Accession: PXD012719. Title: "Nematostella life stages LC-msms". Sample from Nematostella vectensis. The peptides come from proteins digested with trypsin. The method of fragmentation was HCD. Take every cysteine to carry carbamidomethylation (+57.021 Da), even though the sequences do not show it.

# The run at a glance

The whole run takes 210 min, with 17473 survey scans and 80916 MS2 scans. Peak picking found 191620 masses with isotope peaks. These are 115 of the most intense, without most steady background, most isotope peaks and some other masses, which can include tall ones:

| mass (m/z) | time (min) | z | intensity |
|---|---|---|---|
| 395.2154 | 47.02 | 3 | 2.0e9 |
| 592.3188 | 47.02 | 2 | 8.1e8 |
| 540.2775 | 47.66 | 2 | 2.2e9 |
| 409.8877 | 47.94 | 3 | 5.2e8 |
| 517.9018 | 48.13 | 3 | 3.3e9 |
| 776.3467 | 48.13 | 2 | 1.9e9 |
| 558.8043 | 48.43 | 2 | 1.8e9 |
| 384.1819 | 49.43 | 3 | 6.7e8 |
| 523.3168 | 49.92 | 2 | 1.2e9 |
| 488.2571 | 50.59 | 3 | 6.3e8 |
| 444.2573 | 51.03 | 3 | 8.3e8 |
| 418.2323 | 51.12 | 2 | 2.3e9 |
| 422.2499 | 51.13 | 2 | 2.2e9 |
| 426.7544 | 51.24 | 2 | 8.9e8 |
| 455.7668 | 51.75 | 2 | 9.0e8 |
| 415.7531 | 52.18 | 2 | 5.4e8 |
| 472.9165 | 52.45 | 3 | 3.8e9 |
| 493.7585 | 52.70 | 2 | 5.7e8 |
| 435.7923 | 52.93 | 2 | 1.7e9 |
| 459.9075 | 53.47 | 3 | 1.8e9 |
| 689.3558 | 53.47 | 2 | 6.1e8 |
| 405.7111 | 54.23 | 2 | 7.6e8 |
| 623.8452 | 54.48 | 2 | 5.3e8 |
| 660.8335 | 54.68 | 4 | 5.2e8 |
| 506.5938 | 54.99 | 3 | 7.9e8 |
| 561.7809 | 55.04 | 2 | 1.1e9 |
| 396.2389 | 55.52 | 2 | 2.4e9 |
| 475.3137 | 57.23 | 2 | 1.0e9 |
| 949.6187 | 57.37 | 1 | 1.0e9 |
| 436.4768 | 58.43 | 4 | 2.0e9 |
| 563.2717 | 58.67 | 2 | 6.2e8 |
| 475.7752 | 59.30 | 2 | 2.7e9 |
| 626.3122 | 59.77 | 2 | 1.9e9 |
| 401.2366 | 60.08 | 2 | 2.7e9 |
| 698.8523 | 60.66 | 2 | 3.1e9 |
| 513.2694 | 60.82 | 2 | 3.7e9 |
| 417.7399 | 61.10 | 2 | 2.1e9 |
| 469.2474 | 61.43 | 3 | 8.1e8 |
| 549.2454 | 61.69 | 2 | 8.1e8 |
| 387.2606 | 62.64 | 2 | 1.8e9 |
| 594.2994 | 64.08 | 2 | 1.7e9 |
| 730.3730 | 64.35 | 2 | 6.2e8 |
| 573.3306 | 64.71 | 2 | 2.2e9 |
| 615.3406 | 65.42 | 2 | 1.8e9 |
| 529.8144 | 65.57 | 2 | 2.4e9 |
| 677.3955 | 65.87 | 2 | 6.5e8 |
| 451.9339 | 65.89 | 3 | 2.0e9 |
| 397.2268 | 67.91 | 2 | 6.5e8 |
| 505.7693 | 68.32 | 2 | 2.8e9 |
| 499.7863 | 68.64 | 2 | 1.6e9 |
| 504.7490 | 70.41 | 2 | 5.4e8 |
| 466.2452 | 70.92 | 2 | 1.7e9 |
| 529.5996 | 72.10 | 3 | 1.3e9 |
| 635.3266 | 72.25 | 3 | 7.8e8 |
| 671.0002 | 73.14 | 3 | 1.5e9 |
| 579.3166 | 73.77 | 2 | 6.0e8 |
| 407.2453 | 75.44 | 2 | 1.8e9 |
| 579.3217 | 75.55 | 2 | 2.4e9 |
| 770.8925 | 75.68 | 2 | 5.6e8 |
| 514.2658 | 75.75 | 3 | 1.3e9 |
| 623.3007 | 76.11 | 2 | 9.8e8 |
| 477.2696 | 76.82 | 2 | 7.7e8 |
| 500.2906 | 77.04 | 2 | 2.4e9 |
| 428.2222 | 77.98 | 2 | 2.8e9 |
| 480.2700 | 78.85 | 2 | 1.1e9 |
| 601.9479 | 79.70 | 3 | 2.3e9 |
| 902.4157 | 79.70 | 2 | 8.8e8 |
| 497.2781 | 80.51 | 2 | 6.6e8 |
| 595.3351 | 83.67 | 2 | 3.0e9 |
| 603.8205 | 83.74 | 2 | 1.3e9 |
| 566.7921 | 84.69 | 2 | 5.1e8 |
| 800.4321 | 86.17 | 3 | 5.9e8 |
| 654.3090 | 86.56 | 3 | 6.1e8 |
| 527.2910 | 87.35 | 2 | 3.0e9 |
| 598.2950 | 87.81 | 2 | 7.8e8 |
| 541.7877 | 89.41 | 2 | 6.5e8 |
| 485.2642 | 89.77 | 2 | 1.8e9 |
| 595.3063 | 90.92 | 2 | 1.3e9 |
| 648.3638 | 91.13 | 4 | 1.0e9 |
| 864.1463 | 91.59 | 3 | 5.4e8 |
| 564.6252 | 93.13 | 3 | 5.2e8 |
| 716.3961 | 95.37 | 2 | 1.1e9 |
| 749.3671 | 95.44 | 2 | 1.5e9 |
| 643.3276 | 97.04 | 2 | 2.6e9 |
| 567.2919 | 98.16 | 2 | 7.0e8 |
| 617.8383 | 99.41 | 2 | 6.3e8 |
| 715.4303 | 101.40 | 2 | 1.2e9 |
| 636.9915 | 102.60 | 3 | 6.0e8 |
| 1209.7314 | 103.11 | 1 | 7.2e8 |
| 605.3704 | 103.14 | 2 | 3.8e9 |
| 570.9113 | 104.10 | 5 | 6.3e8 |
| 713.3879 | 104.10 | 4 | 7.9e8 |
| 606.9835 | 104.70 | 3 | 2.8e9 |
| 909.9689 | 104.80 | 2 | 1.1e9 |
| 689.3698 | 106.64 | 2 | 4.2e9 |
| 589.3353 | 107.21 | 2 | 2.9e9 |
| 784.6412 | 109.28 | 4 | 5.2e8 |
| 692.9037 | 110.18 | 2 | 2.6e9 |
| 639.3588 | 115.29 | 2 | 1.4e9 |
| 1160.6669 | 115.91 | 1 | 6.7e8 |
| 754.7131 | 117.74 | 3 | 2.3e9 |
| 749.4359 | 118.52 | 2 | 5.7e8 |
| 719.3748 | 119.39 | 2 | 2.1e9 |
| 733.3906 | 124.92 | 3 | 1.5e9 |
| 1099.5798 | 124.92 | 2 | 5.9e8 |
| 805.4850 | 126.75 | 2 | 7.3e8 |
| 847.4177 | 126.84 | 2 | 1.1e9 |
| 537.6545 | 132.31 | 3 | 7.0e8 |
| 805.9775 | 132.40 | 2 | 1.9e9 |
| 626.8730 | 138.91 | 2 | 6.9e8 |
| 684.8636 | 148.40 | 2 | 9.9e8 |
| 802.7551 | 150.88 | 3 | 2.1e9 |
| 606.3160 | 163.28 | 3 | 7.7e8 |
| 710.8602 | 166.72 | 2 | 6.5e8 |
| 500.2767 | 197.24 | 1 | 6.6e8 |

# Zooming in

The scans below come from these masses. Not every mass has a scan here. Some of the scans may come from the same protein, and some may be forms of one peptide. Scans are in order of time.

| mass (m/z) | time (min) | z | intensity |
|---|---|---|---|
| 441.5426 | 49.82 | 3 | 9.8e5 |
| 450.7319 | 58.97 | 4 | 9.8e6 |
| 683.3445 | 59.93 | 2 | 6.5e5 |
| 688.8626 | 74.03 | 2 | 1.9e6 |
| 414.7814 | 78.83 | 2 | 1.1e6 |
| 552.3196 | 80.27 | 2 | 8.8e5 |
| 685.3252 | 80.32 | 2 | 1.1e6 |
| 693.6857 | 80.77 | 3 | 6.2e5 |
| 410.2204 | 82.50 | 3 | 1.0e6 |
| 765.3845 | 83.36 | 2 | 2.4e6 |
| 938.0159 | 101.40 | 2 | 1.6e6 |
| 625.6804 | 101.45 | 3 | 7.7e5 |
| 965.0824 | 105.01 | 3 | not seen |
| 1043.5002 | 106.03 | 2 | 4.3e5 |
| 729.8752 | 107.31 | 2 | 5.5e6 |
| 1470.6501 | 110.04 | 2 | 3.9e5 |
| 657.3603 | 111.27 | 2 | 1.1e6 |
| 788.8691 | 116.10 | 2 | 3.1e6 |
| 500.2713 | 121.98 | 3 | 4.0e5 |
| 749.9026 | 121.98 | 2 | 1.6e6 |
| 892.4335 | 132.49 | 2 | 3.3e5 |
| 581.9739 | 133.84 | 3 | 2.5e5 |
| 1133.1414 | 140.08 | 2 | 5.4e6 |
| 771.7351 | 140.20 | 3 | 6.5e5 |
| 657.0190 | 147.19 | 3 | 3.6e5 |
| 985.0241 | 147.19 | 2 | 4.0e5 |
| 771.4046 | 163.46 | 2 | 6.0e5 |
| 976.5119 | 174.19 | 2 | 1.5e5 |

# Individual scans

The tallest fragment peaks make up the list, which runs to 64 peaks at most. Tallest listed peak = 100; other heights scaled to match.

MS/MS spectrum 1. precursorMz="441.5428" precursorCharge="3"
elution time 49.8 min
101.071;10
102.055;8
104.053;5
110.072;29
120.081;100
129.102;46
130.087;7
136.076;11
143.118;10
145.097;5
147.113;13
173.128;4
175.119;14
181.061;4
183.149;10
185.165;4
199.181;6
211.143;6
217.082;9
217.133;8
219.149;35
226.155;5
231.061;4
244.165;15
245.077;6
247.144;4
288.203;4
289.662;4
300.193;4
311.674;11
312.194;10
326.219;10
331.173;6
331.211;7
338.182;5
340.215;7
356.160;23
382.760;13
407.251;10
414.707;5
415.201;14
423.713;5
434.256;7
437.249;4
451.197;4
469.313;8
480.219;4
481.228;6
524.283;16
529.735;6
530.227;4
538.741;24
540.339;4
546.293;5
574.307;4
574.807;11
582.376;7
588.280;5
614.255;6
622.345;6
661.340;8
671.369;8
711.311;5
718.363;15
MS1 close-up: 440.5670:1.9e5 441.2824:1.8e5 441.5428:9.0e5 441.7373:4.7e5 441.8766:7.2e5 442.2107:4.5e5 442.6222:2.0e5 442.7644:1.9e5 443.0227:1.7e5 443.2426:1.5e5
Putative peptide: FVDDQGHSVYR
Match confidence: 99%
Protein: DNA replication licensing factor MCM2 (NEMVEDRAFT_v1g191344, A7SMI2)
Marked peaks:
m/z 120.081: F immonium
m/z 219.149: a2
m/z 110.072: H immonium
m/z 538.741: y9(2+)
m/z 524.283: y4
m/z 718.363: y6
m/z 175.119: y1
m/z 415.201: y7-NH3(2+)
m/z 136.076: Y immonium
m/z 101.071: Q immonium
m/z 661.340: y5
m/z 529.735: y9-H2O(2+)
m/z 331.173: y5(2+)
m/z 481.228: y8(2+)
m/z 423.713: y7(2+)
m/z 414.707: y7-H2O(2+)
m/z 588.280: y10(2+)
m/z 338.182: y2
m/z 247.144: b2
m/z 231.061: DD internal
m/z 530.227: y9-NH3(2+)
m/z 437.249: y3

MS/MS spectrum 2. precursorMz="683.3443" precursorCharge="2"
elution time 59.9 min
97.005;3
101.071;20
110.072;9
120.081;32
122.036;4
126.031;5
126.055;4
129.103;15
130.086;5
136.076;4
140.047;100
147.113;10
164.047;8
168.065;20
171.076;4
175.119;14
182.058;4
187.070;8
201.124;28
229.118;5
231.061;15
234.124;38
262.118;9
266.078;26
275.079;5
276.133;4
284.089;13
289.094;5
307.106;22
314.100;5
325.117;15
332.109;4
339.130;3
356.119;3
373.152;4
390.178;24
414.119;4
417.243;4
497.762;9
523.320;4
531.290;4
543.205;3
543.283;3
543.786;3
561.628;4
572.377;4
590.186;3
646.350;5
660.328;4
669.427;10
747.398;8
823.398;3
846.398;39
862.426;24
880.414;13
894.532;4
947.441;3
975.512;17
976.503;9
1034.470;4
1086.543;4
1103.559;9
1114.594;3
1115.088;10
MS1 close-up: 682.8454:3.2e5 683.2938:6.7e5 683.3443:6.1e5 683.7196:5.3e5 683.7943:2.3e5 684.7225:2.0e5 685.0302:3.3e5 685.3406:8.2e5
Putative peptide: NFQIDTTQNGVK picked at isotope +1
Match confidence: 99%
Protein: Cadherin domain-containing protein (NEMVEDRAFT_v1g167342, A7S7D3)
Marked peaks:
m/z 234.124: a2
m/z 120.081: F immonium
m/z 862.426: y8
m/z 390.178: b3
m/z 101.071: Q immonium
m/z 975.512: y9
m/z 129.103: y1-H2O
m/z 147.113: y1
m/z 1103.559: y10
m/z 262.118: b2
m/z 747.398: y7
m/z 130.086: y1-NH3
m/z 646.350: y6
m/z 417.243: y4
m/z 373.152: b3-NH3
m/z 1086.543: y10-NH3
m/z 543.786: y10-H2O(2+) 13C
m/z 543.283: y10-H2O(2+)

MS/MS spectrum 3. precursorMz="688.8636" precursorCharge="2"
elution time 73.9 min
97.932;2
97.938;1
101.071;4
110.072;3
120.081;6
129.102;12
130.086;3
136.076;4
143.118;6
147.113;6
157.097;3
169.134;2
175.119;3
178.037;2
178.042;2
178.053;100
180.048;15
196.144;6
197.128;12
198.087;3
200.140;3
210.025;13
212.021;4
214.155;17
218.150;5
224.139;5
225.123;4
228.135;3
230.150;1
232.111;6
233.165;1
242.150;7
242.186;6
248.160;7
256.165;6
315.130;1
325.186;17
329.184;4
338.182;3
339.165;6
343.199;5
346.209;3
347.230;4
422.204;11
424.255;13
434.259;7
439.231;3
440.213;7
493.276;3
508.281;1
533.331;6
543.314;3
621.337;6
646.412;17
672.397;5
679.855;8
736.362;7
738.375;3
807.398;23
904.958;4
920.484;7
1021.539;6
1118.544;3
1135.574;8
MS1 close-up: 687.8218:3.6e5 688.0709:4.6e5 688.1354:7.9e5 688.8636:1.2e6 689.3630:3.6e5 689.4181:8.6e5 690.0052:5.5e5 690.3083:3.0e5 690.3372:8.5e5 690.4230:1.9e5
Putative peptide: QLNTIADQFQAK
Match confidence: 99%
Protein: Dehydrogenase/reductase SDR family member 12 (NEMVEDRAFT_v1g187531, A7SAC3)
Marked peaks:
m/z 807.398: y7
m/z 214.155: a2
m/z 129.102: y1-H2O
m/z 1135.574: y10
m/z 679.855: p-H2O(2+)
m/z 242.150: b2
m/z 440.213: b4-NH3
m/z 736.362: y6
m/z 920.484: y8
m/z 147.113: y1
m/z 621.337: y5
m/z 339.165: b3-NH3
m/z 120.081: F immonium
m/z 1021.539: y9
m/z 224.139: b2-H2O
m/z 218.150: y2
m/z 101.071: a1
m/z 225.123: b2-NH3
m/z 329.184: y3-NH3
m/z 493.276: y4
m/z 738.375: b7-H2O
m/z 439.231: b4-H2O
m/z 338.182: b3-H2O
m/z 346.209: y3
m/z 130.086: y1-NH3
m/z 200.140: y2-H2O
m/z 1118.544: y10-NH3
m/z 315.130: ADQ internal

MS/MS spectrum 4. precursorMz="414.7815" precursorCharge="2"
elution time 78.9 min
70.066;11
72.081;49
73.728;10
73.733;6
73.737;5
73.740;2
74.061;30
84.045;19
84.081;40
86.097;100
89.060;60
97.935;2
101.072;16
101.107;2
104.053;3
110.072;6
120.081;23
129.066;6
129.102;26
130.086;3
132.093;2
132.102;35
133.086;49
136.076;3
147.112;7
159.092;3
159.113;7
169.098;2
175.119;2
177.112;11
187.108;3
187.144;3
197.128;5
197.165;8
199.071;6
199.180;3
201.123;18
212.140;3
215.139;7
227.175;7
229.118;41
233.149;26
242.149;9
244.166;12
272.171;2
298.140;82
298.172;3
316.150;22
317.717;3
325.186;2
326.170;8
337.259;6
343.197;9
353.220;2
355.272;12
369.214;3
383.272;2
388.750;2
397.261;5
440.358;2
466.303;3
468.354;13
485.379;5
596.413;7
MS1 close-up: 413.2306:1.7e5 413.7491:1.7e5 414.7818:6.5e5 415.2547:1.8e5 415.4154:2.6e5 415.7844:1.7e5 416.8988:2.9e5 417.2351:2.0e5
Putative peptide: KLIIQTL
Match confidence: 90%
Protein: DNA replication licensing factor MCM2 (NEMVEDRAFT_v1g191344, A7SMI2)
Marked peaks:
m/z 86.097: L/I immonium
m/z 84.081: K-NH3 immonium
m/z 132.102: y1
m/z 74.061: T immonium
m/z 233.149: y2
m/z 84.045: Q-NH3 immonium
m/z 101.072: Q immonium
m/z 468.354: b4
m/z 355.272: b3
m/z 343.197: y3-H2O
m/z 215.139: y2-H2O
m/z 596.413: b5
m/z 337.259: b3-H2O
m/z 101.107: a1
m/z 440.358: a4

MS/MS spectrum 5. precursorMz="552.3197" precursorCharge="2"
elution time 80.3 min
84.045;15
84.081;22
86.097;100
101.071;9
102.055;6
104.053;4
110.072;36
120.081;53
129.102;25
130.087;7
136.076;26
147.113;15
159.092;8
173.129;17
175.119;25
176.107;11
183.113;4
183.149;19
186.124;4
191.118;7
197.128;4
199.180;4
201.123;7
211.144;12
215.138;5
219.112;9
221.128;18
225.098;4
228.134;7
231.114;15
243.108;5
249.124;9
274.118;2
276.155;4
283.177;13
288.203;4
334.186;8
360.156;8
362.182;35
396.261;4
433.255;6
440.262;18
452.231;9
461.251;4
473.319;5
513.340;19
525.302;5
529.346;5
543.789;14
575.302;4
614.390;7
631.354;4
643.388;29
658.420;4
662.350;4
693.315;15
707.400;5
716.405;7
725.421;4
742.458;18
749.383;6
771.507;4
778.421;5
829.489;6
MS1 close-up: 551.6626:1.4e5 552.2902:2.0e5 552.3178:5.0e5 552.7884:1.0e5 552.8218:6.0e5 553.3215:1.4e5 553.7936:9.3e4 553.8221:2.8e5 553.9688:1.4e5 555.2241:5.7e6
Putative peptide: [-17.0265]-QLHVNQLIR
Match confidence: 99%
Protein: DNA replication licensing factor MCM2 (NEMVEDRAFT_v1g191344, A7SMI2)
Marked peaks:
m/z 86.097: L/I immonium
m/z 110.072: H immonium
m/z 362.182: b3
m/z 643.388: y5
m/z 175.119: y1
m/z 440.262: y7(2+)
m/z 742.458: y6
m/z 84.045: a1
m/z 101.071: Q immonium
m/z 334.186: a3
m/z 433.255: a4
m/z 529.346: y4
m/z 461.251: b4
m/z 197.128: a2
m/z 288.203: y2

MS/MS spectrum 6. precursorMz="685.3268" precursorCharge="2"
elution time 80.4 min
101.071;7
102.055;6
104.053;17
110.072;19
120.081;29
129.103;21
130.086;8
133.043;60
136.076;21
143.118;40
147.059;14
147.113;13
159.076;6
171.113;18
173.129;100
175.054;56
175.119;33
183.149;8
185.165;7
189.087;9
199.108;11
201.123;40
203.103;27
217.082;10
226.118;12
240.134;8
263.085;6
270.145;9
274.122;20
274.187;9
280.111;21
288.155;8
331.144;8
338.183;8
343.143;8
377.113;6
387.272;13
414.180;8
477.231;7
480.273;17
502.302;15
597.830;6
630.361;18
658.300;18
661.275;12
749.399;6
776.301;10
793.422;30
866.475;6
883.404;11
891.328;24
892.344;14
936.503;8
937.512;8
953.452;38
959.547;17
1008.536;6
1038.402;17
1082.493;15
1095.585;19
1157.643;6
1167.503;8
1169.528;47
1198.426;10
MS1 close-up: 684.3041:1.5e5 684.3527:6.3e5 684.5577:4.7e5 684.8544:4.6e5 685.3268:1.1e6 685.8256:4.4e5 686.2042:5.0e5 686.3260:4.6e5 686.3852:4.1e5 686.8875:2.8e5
Putative peptide: SLSECYQDLVR
Match confidence: 99%
Protein: K Homology domain-containing protein (NEMVEDRAFT_v1g142990, A7T2D7)
Marked peaks:
m/z 173.129: a2
m/z 133.043: C(cam) immonium
m/z 1169.528: y9
m/z 201.123: b2
m/z 953.452: y7
m/z 175.119: y1
m/z 793.422: y6
m/z 136.076: Y immonium
m/z 630.361: y5
m/z 502.302: y4
m/z 1082.493: y8
m/z 387.272: y3
m/z 274.187: y2
m/z 270.145: b3-H2O
m/z 288.155: b3
m/z 101.071: Q immonium
m/z 477.231: y7(2+)
m/z 377.113: SEC internal
m/z 102.055: E immonium
Probably co-isolated: GICFDDCYYR (2+), giving b2 171.113, b3 331.144, y2 338.183, y4 661.275, y5 776.301, y6 891.328, y7 1038.402, y8 1198.426

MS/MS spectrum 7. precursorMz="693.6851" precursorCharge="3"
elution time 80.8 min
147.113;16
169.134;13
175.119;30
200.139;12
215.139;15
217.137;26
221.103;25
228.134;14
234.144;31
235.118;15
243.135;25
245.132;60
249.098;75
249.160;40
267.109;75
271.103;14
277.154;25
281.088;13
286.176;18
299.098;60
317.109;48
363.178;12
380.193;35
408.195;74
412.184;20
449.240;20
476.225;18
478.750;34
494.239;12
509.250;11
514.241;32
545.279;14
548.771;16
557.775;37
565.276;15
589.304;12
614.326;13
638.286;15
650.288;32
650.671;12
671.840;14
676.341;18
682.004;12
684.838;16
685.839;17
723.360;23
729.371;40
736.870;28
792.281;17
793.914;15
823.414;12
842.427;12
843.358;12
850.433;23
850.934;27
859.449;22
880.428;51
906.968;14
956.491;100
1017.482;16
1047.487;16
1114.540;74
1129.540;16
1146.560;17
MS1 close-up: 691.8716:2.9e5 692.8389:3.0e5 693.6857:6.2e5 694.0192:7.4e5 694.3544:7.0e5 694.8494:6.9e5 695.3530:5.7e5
Putative peptide: EHINIGTSLPHGFTATMPR
Match confidence: 99%
Protein: Cadherin domain-containing protein (NEMVEDRAFT_v1g167342, A7S7D3)
Marked peaks:
m/z 249.098: b2-H2O
m/z 267.109: b2
m/z 1114.540: y10
m/z 880.428: y8
m/z 557.775: y10(2+)
m/z 380.193: b3
m/z 175.119: y1
m/z 736.870: y14(2+)
m/z 850.934: y16(2+) 13C
m/z 850.433: y16(2+)
m/z 476.225: b4-H2O
m/z 676.341: y6
m/z 1017.482: y9
m/z 548.771: y10-H2O(2+)
m/z 906.968: y17(2+)
m/z 614.326: y11(2+)
m/z 494.239: b4
m/z 589.304: b5-H2O
m/z 650.671: y18(3+)
m/z 823.414: y7
m/z 509.250: y9(2+)

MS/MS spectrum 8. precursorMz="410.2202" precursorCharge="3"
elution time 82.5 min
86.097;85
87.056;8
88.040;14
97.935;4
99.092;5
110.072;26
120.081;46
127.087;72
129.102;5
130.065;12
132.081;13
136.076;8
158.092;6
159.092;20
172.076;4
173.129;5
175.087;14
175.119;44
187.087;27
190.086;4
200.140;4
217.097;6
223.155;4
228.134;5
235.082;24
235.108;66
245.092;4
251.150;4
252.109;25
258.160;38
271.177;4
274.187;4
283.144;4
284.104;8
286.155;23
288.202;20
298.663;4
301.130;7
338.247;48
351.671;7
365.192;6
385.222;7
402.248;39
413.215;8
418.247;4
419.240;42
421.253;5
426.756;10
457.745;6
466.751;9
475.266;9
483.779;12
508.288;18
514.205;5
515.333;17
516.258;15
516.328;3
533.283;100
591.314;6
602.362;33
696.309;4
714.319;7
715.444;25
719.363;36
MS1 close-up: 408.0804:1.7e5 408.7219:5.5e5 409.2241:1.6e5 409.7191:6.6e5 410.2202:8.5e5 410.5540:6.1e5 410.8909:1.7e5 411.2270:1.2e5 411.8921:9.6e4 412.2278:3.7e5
Putative peptide: DFNHLSLNLR
Match confidence: 99%
Protein: W2 domain-containing protein (NEMVEDRAFT_v1g241916, A7S047)
Marked peaks:
m/z 86.097: L/I immonium
m/z 235.108: a2
m/z 120.081: F immonium
m/z 175.119: y1
m/z 402.248: y3
m/z 602.362: y5
m/z 110.072: H immonium
m/z 252.109: NH internal
m/z 715.444: y6
m/z 288.202: y2
m/z 515.333: y4
m/z 88.040: a1
m/z 483.779: y8(2+)
m/z 426.756: y7(2+)
m/z 475.266: y8-NH3(2+)
m/z 87.056: N immonium
m/z 385.222: y3-NH3
m/z 714.319: b6
m/z 158.092: y1-NH3
m/z 365.192: NHL internal
m/z 228.134: LN internal
m/z 514.205: b4
m/z 271.177: y2-NH3
m/z 696.309: b6-H2O
m/z 418.247: y7-NH3(2+)
m/z 223.155: HL-CO internal
m/z 251.150: HL internal
m/z 200.140: LN-CO internal
m/z 245.092: b2-H2O

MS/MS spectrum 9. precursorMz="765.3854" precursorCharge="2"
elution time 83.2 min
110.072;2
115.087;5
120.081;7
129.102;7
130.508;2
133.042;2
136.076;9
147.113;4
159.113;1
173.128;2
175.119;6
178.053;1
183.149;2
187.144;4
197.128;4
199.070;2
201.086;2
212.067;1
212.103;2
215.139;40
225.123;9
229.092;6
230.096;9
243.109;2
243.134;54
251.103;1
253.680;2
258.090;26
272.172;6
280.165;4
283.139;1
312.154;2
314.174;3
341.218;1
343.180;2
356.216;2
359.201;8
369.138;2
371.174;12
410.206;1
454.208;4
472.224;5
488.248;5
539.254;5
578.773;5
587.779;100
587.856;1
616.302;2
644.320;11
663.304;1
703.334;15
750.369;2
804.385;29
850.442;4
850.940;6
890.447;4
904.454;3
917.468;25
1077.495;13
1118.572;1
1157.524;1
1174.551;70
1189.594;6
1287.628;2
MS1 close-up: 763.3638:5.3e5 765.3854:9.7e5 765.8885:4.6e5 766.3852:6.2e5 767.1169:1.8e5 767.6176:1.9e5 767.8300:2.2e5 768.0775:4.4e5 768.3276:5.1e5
Putative peptide: ELLPCLTSQESPR
Match confidence: 99%
Protein: Dehydrogenase/reductase SDR family member 12 (NEMVEDRAFT_v1g187531, A7SAC3)
Marked peaks:
m/z 587.779: y10(2+)
m/z 1174.551: y10
m/z 243.134: b2
m/z 215.139: a2
m/z 804.385: y7
m/z 258.090: PC internal
m/z 917.468: y8
m/z 703.334: y6
m/z 1077.495: y9
m/z 371.174: LPC internal
m/z 644.320: y11(2+)
m/z 230.096: PC-CO internal
m/z 225.123: b2-H2O
m/z 359.201: y3
m/z 272.172: y2
m/z 175.119: y1
m/z 578.773: y10-H2O(2+)
m/z 488.248: y4
m/z 472.224: PCLT internal
m/z 539.254: y9(2+)
m/z 1287.628: y11
m/z 616.302: y5
m/z 133.042: C(cam) immonium
m/z 356.216: b3
m/z 1157.524: y10-NH3

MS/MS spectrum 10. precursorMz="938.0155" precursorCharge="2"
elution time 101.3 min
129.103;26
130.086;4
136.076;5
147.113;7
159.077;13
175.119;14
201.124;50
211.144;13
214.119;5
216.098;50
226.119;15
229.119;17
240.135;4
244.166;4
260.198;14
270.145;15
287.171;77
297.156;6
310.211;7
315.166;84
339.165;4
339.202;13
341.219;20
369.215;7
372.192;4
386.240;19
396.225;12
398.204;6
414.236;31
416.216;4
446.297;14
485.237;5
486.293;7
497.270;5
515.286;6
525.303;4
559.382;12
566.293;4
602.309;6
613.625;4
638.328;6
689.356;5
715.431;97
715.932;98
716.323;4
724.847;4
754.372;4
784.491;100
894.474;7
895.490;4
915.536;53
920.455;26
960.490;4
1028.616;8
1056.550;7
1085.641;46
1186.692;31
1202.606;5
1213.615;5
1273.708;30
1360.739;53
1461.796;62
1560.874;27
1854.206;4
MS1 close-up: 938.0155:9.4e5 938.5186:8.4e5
Putative peptide: TGGVVTSSTGIMPQLSVIK
Match confidence: 99%
Protein: DNA replication licensing factor MCM2 (NEMVEDRAFT_v1g191344, A7SMI2)
Marked peaks:
m/z 784.491: y7
m/z 315.166: b4
m/z 287.171: a4
m/z 1461.796: y14
m/z 915.536: y8
m/z 1360.739: y13
m/z 201.124: VT internal
m/z 216.098: b3
m/z 1085.641: y10
m/z 414.236: b5
m/z 1186.692: y11
m/z 1273.708: y12
m/z 1560.874: y15
m/z 129.103: y1-H2O
m/z 386.240: a5
m/z 226.119: PQ internal
m/z 260.198: y2
m/z 446.297: y4
m/z 159.077: b2
m/z 339.202: PQL internal
m/z 396.225: b5-H2O
m/z 559.382: y5
m/z 1028.616: y9
m/z 147.113: y1
m/z 297.156: b4-H2O
m/z 602.309: b7
m/z 515.286: b6
m/z 497.270: b6-H2O
m/z 689.356: b8
m/z 214.119: GGV internal
m/z 130.086: y1-NH3
m/z 960.490: b11
m/z 525.303: PQLSV internal

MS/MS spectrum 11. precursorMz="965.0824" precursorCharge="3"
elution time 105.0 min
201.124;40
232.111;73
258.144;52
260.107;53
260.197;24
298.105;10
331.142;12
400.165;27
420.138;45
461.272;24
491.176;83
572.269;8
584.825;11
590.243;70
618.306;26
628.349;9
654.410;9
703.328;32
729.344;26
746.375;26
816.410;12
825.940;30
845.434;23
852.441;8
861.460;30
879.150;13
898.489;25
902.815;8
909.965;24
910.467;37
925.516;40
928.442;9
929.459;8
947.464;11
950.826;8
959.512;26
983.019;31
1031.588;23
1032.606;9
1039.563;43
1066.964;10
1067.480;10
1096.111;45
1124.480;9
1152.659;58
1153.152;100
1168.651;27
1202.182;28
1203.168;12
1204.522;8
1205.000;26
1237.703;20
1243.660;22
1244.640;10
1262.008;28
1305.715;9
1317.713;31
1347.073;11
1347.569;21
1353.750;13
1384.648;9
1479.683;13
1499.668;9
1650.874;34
Putative peptide: SLGLDCDCQDLHTCEMLVQGADDLK
Match confidence: 90%
Protein: Glutathione transferase (NEMVEDRAFT_v1g198281, A7RK47)
Marked peaks:
m/z 258.144: b3
m/z 201.124: b2
m/z 1262.008: y21(2+)
m/z 729.344: y7-NH3
m/z 746.375: y7
m/z 618.306: y6
m/z 260.197: y2
m/z 845.434: y8
m/z 1347.569: y23(2+) 13C
m/z 1479.683: y13
m/z 1347.073: y23(2+)
m/z 1066.964: y18(2+)
m/z 1124.480: y19(2+)
m/z 1204.522: y20(2+)

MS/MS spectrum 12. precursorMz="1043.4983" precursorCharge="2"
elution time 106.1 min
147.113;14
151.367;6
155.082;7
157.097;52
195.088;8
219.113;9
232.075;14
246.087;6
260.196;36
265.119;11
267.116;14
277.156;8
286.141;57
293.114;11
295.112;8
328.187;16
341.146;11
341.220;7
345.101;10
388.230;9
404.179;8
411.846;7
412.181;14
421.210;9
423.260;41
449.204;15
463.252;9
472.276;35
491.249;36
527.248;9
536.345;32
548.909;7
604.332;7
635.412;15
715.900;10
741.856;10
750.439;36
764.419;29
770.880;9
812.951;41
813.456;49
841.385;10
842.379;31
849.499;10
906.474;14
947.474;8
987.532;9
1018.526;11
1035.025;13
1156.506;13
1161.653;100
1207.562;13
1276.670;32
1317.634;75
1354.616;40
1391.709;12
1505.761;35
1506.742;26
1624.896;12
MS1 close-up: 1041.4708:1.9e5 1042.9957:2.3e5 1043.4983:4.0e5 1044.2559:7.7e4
Putative peptide: GVEYMNDDPTNVDVLYIK picked at isotope +1
Match confidence: 98%
Protein: K Homology domain-containing protein (NEMVEDRAFT_v1g142990, A7T2D7)
Marked peaks:
m/z 1161.653: y10
m/z 286.141: b3
m/z 157.097: b2
m/z 423.260: y3
m/z 750.439: y6
m/z 260.196: y2
m/z 491.249: DVLY internal
m/z 1505.761: y13
m/z 1276.670: y11
m/z 536.345: y4
m/z 328.187: DVL internal
m/z 635.412: y5
m/z 449.204: b4
m/z 147.113: y1
m/z 267.116: YM-CO internal
m/z 1391.709: y12
m/z 293.114: EY internal
m/z 265.119: EY-CO internal
m/z 849.499: y7
m/z 527.248: PTNVD internal
m/z 421.210: a4
m/z 295.112: YM internal
m/z 277.156: LY internal

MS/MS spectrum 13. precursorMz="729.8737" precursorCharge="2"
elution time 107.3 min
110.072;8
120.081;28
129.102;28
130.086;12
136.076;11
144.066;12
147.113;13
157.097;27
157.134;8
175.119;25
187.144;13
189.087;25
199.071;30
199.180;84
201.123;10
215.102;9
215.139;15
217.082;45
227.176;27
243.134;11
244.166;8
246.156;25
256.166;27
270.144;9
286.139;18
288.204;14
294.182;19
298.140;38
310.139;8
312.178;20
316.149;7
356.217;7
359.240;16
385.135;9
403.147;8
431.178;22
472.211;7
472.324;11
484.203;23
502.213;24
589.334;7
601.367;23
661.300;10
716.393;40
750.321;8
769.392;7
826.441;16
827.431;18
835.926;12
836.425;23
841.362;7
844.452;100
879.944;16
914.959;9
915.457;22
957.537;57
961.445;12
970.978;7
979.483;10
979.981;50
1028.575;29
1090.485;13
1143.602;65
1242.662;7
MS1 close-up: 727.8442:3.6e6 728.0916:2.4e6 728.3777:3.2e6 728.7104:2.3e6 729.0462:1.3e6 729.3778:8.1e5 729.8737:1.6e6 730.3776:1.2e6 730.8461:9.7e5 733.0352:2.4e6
Putative peptide: DTVDAIQDELLAR
Match confidence: 99%
Protein: DNA replication licensing factor MCM2 (NEMVEDRAFT_v1g191344, A7SMI2)
Marked peaks:
m/z 844.452: y7
m/z 199.180: LL-CO internal
m/z 1143.602: y10
m/z 957.537: y8
m/z 217.082: b2
m/z 716.393: y6
m/z 298.140: b3-H2O
m/z 199.071: b2-H2O
m/z 1028.575: y9
m/z 227.176: LL internal
m/z 246.156: y2
m/z 175.119: y1
m/z 189.087: a2
m/z 502.213: b5
m/z 484.203: b5-H2O
m/z 601.367: y5
m/z 431.178: b4
m/z 827.431: y7-NH3
m/z 286.139: VDA internal
m/z 826.441: y7-H2O
m/z 359.240: y3
m/z 215.139: EL-CO internal
m/z 472.324: y4
m/z 243.134: EL internal
m/z 201.123: TV internal
m/z 215.102: VD internal
m/z 356.217: ELL internal
m/z 316.149: b3
m/z 1242.662: y11
m/z 841.362: b8-NH3

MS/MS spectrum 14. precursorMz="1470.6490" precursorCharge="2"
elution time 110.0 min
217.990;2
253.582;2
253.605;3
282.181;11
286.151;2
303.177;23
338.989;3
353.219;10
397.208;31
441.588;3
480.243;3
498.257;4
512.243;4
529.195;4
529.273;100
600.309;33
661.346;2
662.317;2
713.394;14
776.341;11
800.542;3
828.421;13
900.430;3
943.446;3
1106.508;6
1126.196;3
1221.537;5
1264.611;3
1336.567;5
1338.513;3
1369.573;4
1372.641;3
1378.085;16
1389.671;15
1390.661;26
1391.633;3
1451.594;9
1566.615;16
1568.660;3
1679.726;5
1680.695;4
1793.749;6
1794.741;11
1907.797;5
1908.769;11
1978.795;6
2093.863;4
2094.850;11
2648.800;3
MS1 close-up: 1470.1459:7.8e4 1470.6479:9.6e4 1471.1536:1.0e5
Putative peptide: AIPALDTYDANNLDDDDYDDLAPEQR picked at isotope +2
Match confidence: 90%
Other contenders: AIPALDTYDAN[+0.9840]NLDDDDYDDLAPEQR picked at isotope +1 (5%)
The extra dalton could be deamidation or an isotope peak.
Protein: DNA replication licensing factor MCM2 (NEMVEDRAFT_v1g191344, A7SMI2)
Marked peaks (first sequence):
m/z 529.273: y4
m/z 600.309: y5
m/z 397.208: PALD internal
m/z 303.177: y2
m/z 1566.615: y13
m/z 713.394: y6
m/z 828.421: y7
m/z 2094.850: y18 13C
m/z 1794.741: y15 13C
m/z 282.181: b3
m/z 353.219: b4
m/z 1451.594: y12
m/z 1106.508: y9
m/z 1793.749: y15
m/z 1336.567: y11
m/z 1907.797: y16
m/z 1221.537: y10
m/z 512.243: y4-NH3
m/z 2093.863: y18
m/z 498.257: PALDT internal
m/z 943.446: y8
m/z 286.151: y2-NH3

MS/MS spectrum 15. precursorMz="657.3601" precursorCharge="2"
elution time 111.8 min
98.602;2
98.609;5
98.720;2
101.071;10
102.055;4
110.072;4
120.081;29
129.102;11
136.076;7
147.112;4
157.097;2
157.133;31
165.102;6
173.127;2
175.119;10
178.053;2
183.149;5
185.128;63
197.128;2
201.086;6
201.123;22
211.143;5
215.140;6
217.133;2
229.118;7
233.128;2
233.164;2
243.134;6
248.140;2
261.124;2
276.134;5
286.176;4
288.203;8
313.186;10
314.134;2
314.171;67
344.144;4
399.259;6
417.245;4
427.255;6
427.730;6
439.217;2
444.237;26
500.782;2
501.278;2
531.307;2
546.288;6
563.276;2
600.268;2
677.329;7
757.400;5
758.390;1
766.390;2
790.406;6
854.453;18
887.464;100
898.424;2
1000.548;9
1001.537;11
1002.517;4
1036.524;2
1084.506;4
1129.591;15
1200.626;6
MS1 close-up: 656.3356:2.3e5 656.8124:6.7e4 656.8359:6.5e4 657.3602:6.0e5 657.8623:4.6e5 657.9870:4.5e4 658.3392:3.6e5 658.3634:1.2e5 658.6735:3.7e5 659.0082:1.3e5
Putative peptide: IAELPLMEELR
Match confidence: 99%
Protein: DNA replication licensing factor MCM2 (NEMVEDRAFT_v1g191344, A7SMI2)
Marked peaks:
m/z 887.464: y7
m/z 314.171: b3
m/z 185.128: b2
m/z 157.133: a2
m/z 444.237: y7(2+)
m/z 1129.591: y9
m/z 175.119: y1
m/z 1000.548: y8
m/z 288.203: y2
m/z 677.329: y5
m/z 201.086: AE internal
m/z 1200.626: y10
m/z 790.406: y6
m/z 427.255: b4
m/z 399.259: a4
m/z 243.134: EL internal
m/z 546.288: y4
m/z 215.140: EL-CO internal
m/z 211.143: LP internal
m/z 183.149: LP-CO internal
m/z 102.055: E immonium
m/z 417.245: y3
m/z 286.176: a3
m/z 600.268: PLMEE internal
m/z 500.782: y8(2+)

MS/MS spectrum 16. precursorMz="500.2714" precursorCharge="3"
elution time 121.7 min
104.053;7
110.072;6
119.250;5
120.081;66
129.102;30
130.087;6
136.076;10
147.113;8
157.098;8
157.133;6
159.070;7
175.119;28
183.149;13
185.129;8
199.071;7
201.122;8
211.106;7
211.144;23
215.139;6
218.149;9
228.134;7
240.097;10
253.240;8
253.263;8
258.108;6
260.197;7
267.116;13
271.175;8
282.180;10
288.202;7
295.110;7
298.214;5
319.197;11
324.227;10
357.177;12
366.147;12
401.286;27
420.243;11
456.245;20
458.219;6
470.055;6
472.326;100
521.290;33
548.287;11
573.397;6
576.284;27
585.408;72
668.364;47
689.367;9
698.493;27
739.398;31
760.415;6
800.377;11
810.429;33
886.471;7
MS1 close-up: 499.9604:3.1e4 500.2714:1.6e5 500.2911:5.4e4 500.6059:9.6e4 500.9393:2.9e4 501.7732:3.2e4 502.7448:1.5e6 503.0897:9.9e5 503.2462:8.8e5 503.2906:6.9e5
Putative peptide: MYAPLLAAFTTTAK
Match confidence: 99%
Protein: W2 domain-containing protein (NEMVEDRAFT_v1g241916, A7S047)
Marked peaks:
m/z 120.081: F immonium
m/z 668.364: y6
m/z 810.429: y8
m/z 521.290: y5
m/z 739.398: y7
m/z 129.102: y1-H2O
m/z 576.284: b5
m/z 267.116: a2
m/z 366.147: b3
m/z 420.243: y4
m/z 319.197: y3
m/z 548.287: a5
m/z 136.076: Y immonium
m/z 282.180: APL internal
m/z 324.227: PLL internal
m/z 689.367: b6
m/z 218.149: y2
m/z 201.122: y2-NH3
m/z 147.113: y1
m/z 295.110: b2
m/z 104.053: M immonium
m/z 130.087: y1-NH3
m/z 298.214: LLA internal

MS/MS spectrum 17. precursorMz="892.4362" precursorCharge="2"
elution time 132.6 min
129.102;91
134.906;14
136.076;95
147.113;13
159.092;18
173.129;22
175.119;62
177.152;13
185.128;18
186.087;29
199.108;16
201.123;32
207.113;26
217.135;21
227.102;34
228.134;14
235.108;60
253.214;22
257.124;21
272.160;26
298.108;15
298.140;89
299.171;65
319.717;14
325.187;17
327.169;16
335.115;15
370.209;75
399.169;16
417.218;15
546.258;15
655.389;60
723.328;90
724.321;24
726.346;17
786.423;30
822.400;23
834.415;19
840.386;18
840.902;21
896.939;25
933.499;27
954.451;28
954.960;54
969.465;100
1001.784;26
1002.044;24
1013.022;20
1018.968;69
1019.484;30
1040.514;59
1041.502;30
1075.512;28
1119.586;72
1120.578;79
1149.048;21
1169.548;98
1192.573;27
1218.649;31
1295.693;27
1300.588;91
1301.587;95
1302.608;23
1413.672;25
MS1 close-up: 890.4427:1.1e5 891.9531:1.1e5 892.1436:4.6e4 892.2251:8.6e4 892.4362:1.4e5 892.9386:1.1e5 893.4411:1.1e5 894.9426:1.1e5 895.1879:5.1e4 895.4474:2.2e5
Putative peptide: LANALMEAFVSCGLMR picked at isotope +1
Match confidence: 99%
Protein: K Homology domain-containing protein (NEMVEDRAFT_v1g142990, A7T2D7)
Marked peaks:
m/z 969.465: y8
m/z 1169.548: y10
m/z 1301.587: y11 13C
m/z 1300.588: y11
m/z 723.328: y6
m/z 370.209: b4
m/z 299.171: b3
m/z 175.119: y1
m/z 1040.514: y9
m/z 1413.672: y12
m/z 822.400: y7
m/z 257.124: ANA internal
m/z 185.128: b2
m/z 726.346: b7-NH3

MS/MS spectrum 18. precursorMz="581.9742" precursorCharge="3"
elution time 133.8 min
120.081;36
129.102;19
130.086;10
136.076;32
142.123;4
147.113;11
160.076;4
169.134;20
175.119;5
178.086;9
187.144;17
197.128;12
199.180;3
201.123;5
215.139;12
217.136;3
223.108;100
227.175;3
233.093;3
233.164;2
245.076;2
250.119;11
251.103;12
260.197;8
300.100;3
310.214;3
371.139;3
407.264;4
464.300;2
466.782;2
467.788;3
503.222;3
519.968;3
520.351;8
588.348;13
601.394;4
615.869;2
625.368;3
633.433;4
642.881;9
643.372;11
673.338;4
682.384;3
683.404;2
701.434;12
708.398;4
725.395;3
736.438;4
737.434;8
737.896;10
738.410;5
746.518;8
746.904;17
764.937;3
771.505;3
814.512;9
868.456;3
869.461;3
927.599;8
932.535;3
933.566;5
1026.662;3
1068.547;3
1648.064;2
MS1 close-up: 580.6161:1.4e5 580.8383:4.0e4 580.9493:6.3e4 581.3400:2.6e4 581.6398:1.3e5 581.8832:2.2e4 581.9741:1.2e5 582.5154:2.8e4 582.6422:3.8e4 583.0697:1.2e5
Putative peptide: SYEDEMNKILLFLK picked at isotope +1
Match confidence: 99%
Protein: W2 domain-containing protein (NEMVEDRAFT_v1g241916, A7S047)
Marked peaks:
m/z 223.108: a2
m/z 120.081: F immonium
m/z 136.076: Y immonium
m/z 129.102: y1-H2O
m/z 746.904: y12(2+)
m/z 251.103: b2
m/z 147.113: y1
m/z 130.086: y1-NH3
m/z 737.896: y12-H2O(2+)
m/z 260.197: y2
m/z 746.518: y6
m/z 520.351: y4
m/z 407.264: y3
m/z 633.433: y5
m/z 682.384: y11(2+)
m/z 233.093: b2-H2O
m/z 199.180: IL-CO internal
m/z 227.175: IL internal
m/z 245.076: ED internal
m/z 615.869: y10-H2O(2+)

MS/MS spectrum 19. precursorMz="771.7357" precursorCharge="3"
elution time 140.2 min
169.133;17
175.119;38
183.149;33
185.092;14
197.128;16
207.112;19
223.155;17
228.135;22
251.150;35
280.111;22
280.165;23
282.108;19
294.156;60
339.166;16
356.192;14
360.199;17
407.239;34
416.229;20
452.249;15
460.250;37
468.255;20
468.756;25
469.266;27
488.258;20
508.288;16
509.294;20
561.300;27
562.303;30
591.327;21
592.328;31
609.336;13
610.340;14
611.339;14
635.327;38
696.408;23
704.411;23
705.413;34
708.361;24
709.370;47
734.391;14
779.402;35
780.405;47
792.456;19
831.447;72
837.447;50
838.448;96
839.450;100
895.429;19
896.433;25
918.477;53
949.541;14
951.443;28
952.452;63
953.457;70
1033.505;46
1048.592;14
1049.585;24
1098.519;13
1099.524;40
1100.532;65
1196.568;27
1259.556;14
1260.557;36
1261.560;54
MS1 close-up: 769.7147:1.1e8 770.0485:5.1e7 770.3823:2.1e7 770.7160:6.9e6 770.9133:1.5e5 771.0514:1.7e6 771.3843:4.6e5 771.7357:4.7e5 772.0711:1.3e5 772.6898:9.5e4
Putative peptide: QINIINLASFYDSPVFQANR picked at isotope +3
Match confidence: 99%
Protein: DNA replication licensing factor MCM2 (NEMVEDRAFT_v1g191344, A7SMI2)
Marked peaks:
m/z 831.447: y7
m/z 918.477: y8
m/z 1033.505: y9
m/z 175.119: y1
m/z 635.327: y5
m/z 1196.568: y10
m/z 696.408: b6
m/z 416.229: y7(2+)
m/z 488.258: y4
m/z 792.456: b7-NH3
m/z 360.199: y3
m/z 339.166: b3-NH3
m/z 452.249: b4-NH3
m/z 356.192: b3
m/z 949.541: b9-H2O
m/z 734.391: y6

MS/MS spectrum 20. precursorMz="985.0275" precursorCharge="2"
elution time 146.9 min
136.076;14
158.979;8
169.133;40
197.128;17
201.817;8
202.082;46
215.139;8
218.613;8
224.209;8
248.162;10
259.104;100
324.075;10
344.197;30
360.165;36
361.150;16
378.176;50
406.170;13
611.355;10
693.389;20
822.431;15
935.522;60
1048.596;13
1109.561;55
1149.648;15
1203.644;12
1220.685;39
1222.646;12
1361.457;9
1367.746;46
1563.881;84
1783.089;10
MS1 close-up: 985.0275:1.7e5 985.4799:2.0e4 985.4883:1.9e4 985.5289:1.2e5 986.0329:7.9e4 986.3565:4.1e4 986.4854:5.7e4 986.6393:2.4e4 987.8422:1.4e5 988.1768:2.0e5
Putative peptide: SNGFPVFATIIEANFITK
Match confidence: 99%
Protein: DNA replication licensing factor MCM2 (NEMVEDRAFT_v1g191344, A7SMI2)
Marked peaks:
m/z 259.104: b3
m/z 1563.881: y14
m/z 935.522: y8
m/z 378.176: a4
m/z 1367.746: y12
m/z 202.082: b2
m/z 169.133: PV-CO internal
m/z 1220.685: y11
m/z 344.197: FPV internal
m/z 693.389: y6
m/z 197.128: PV internal
m/z 822.431: y7
m/z 1149.648: y10
m/z 1048.596: y9
m/z 406.170: b4
m/z 1203.644: y11-NH3
m/z 248.162: y2
m/z 215.139: TI internal

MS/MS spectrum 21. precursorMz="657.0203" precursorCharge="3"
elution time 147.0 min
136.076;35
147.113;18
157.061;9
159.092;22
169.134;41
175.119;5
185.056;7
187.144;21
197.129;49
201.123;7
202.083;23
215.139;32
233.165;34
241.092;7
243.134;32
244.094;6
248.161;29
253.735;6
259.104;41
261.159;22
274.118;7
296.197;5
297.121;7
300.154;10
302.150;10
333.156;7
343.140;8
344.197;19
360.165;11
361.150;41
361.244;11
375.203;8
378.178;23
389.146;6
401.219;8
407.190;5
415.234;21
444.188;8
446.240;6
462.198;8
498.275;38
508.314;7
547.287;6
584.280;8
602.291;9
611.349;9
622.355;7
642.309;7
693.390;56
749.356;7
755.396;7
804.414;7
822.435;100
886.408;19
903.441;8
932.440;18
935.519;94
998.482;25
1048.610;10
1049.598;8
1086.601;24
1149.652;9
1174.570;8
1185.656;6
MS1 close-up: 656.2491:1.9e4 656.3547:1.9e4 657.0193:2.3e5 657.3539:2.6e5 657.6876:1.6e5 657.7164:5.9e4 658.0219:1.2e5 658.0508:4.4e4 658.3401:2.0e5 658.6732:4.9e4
The same neutral mass as scan 20, at another charge and at about the same time. Shared peaks include scan 20's b2, b3, y2, y6, y7, y8, y9 and y10.
Putative peptide: SNGFPVFATIIEANFITK
Match confidence: 99%
Protein: DNA replication licensing factor MCM2 (NEMVEDRAFT_v1g191344, A7SMI2)
Marked peaks:
m/z 822.435: y7
m/z 935.519: y8
m/z 693.390: y6
m/z 259.104: b3
m/z 248.161: y2
m/z 202.083: b2
m/z 415.234: PVFA internal
m/z 344.197: FPV internal
m/z 147.113: y1
m/z 361.244: y3
m/z 302.150: GFP internal
m/z 1048.610: y9
m/z 602.291: b6
m/z 1149.652: y10
m/z 903.441: b9-H2O
m/z 462.198: EANF internal
m/z 375.203: NFI internal
m/z 401.219: GFPV internal
m/z 584.280: b6-H2O
m/z 241.092: b3-H2O
m/z 333.156: ANF internal
m/z 185.056: b2-NH3
m/z 749.356: b7
m/z 508.314: y4
m/z 622.355: y5
m/z 389.146: b4-NH3
m/z 446.240: ANFI internal

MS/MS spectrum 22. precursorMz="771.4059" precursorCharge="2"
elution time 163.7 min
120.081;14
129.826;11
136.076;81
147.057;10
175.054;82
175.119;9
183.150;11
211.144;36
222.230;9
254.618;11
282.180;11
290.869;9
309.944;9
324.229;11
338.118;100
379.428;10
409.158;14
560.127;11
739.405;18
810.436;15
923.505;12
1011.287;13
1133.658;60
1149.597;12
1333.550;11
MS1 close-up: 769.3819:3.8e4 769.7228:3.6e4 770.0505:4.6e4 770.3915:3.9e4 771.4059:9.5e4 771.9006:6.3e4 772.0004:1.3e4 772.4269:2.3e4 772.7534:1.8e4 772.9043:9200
Putative peptide: [+43.0058]-MYAPLLAAFTTTAK
Match confidence: 40%
Protein: W2 domain-containing protein (NEMVEDRAFT_v1g241916, A7S047), if the peptide is right
Marked peaks:
m/z 338.118: b2
m/z 175.054: b1
m/z 136.076: Y immonium
m/z 1133.658: y11
m/z 211.144: PL internal
m/z 739.405: y7
m/z 810.436: y8
m/z 409.158: b3
m/z 120.081: F immonium
m/z 183.150: PL-CO internal
m/z 324.229: PLL internal
m/z 282.180: APL internal
m/z 147.057: a1

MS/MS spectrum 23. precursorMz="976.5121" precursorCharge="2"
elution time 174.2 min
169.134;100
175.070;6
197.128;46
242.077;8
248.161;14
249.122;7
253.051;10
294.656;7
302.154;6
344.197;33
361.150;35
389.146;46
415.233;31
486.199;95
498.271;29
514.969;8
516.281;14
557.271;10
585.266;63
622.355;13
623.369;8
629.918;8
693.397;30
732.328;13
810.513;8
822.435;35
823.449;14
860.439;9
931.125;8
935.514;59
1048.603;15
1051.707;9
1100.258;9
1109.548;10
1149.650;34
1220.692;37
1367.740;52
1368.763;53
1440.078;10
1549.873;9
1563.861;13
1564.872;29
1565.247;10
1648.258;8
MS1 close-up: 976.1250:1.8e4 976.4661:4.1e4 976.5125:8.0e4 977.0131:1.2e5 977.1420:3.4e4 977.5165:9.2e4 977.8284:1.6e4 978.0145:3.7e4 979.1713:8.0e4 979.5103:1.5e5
Compared with scan 21, the neutral mass is about 17.03 Da lighter. Shared peaks include scan 21's y2, y5, y6, y7, y8, y9 and y10. Moved by the same mass: scan 21's b3 to 242.077, b6 to 585.266, b7 to 732.328.
Putative peptide: SN[-17.0265]GFPVFATIIEANFITK
Match confidence: 70%
Protein: DNA replication licensing factor MCM2 (NEMVEDRAFT_v1g191344, A7SMI2), if the peptide is right
Marked peaks:
m/z 169.134: PV-CO internal
m/z 486.199: b5
m/z 585.266: b6
m/z 935.514: y8
m/z 389.146: b4
m/z 197.128: PV internal
m/z 1220.692: y11
m/z 361.150: a4
m/z 822.435: y7
m/z 1149.650: y10
m/z 344.197: FPV internal
m/z 415.233: PVFA internal
m/z 693.397: y6
m/z 1048.603: y9
m/z 248.161: y2
m/z 516.281: PVFAT internal
m/z 732.328: b7
m/z 622.355: y5
m/z 557.271: a6
m/z 242.077: b3

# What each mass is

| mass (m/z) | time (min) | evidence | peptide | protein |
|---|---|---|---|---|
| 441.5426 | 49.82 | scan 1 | FVDDQGHSVYR | DNA replication licensing factor MCM2 (A7SMI2) |
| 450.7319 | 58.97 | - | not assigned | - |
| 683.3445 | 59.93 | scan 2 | NFQIDTTQNGVK picked at isotope +1 | Cadherin domain-containing protein (A7S7D3) |
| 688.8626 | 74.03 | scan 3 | QLNTIADQFQAK | Dehydrogenase/reductase SDR family member 12 (A7SAC3) |
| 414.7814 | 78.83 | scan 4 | KLIIQTL | DNA replication licensing factor MCM2 (A7SMI2) |
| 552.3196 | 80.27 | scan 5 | [-17.0265]-QLHVNQLIR | DNA replication licensing factor MCM2 (A7SMI2) |
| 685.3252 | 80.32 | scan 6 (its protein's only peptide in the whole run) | SLSECYQDLVR | K Homology domain-containing protein (A7T2D7) (rests on one peptide) |
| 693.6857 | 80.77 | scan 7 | EHINIGTSLPHGFTATMPR | Cadherin domain-containing protein (A7S7D3) |
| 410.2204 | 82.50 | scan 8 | DFNHLSLNLR | W2 domain-containing protein (A7S047) |
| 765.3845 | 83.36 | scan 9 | ELLPCLTSQESPR | Dehydrogenase/reductase SDR family member 12 (A7SAC3) |
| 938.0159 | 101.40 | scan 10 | TGGVVTSSTGIMPQLSVIK | DNA replication licensing factor MCM2 (A7SMI2) |
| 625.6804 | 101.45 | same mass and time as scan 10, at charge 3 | TGGVVTSSTGIMPQLSVIK | DNA replication licensing factor MCM2 (A7SMI2) |
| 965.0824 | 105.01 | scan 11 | SLGLDCDCQDLHTCEMLVQGADDLK | Glutathione transferase (A7RK47) |
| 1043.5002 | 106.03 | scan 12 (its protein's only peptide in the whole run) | GVEYMNDDPTNVDVLYIK picked at isotope +1 | K Homology domain-containing protein (A7T2D7) (rests on one peptide) |
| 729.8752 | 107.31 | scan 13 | DTVDAIQDELLAR | DNA replication licensing factor MCM2 (A7SMI2) |
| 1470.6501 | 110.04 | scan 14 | AIPALDTYDANNLDDDDYDDLAPEQR picked at isotope +2 | DNA replication licensing factor MCM2 (A7SMI2) |
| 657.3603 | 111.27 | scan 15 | IAELPLMEELR | DNA replication licensing factor MCM2 (A7SMI2) |
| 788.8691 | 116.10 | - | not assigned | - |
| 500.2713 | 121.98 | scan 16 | MYAPLLAAFTTTAK | W2 domain-containing protein (A7S047) |
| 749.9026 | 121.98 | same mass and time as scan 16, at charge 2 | MYAPLLAAFTTTAK | W2 domain-containing protein (A7S047) |
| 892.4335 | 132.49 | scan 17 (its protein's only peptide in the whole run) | LANALMEAFVSCGLMR picked at isotope +1 | K Homology domain-containing protein (A7T2D7) (rests on one peptide) |
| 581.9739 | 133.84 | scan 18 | SYEDEMNKILLFLK picked at isotope +1 | W2 domain-containing protein (A7S047) |
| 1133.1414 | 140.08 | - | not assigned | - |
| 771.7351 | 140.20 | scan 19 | QINIINLASFYDSPVFQANR picked at isotope +3 | DNA replication licensing factor MCM2 (A7SMI2) |
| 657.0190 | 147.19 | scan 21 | SNGFPVFATIIEANFITK | DNA replication licensing factor MCM2 (A7SMI2) |
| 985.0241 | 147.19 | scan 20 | SNGFPVFATIIEANFITK | DNA replication licensing factor MCM2 (A7SMI2) |
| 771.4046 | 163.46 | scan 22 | [+43.0058]-MYAPLLAAFTTTAK (only a guess) | W2 domain-containing protein (A7S047), if the peptide is right |
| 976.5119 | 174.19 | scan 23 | SN[-17.0265]GFPVFATIIEANFITK (uncertain) | DNA replication licensing factor MCM2 (A7SMI2), if the peptide is right |

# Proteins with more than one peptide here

- Scans 1, 4, 5, 10, 13, 14, 15, 19, 20 and 21: 9 peptides of DNA replication licensing factor MCM2 (NEMVEDRAFT_v1g191344, A7SMI2). These scans cover residues 7-32, 130-140, 209-219, 223-250, 353-370, 589-601, 790-809 and 817-823 of its 823 residues. Scan 23 may belong here too.
- Scans 2 and 7: 2 peptides of Cadherin domain-containing protein (NEMVEDRAFT_v1g167342, A7S7D3). These scans cover residues 634-652 and 689-700 of its 1003 residues.
- Scans 3 and 9: 2 peptides of Dehydrogenase/reductase SDR family member 12 (NEMVEDRAFT_v1g187531, A7SAC3). These scans cover residues 161-173 and 311-322 of its 323 residues.
- Scans 6, 12 and 17: 3 peptides of K Homology domain-containing protein (NEMVEDRAFT_v1g142990, A7T2D7). These scans cover residues 195-205, 219-236 and 249-264 of its 350 residues.
- Scans 8, 16 and 18: 3 peptides of W2 domain-containing protein (NEMVEDRAFT_v1g241916, A7S047). These scans cover residues 134-147, 205-214 and 330-343 of its 428 residues. Scan 22 may belong here too.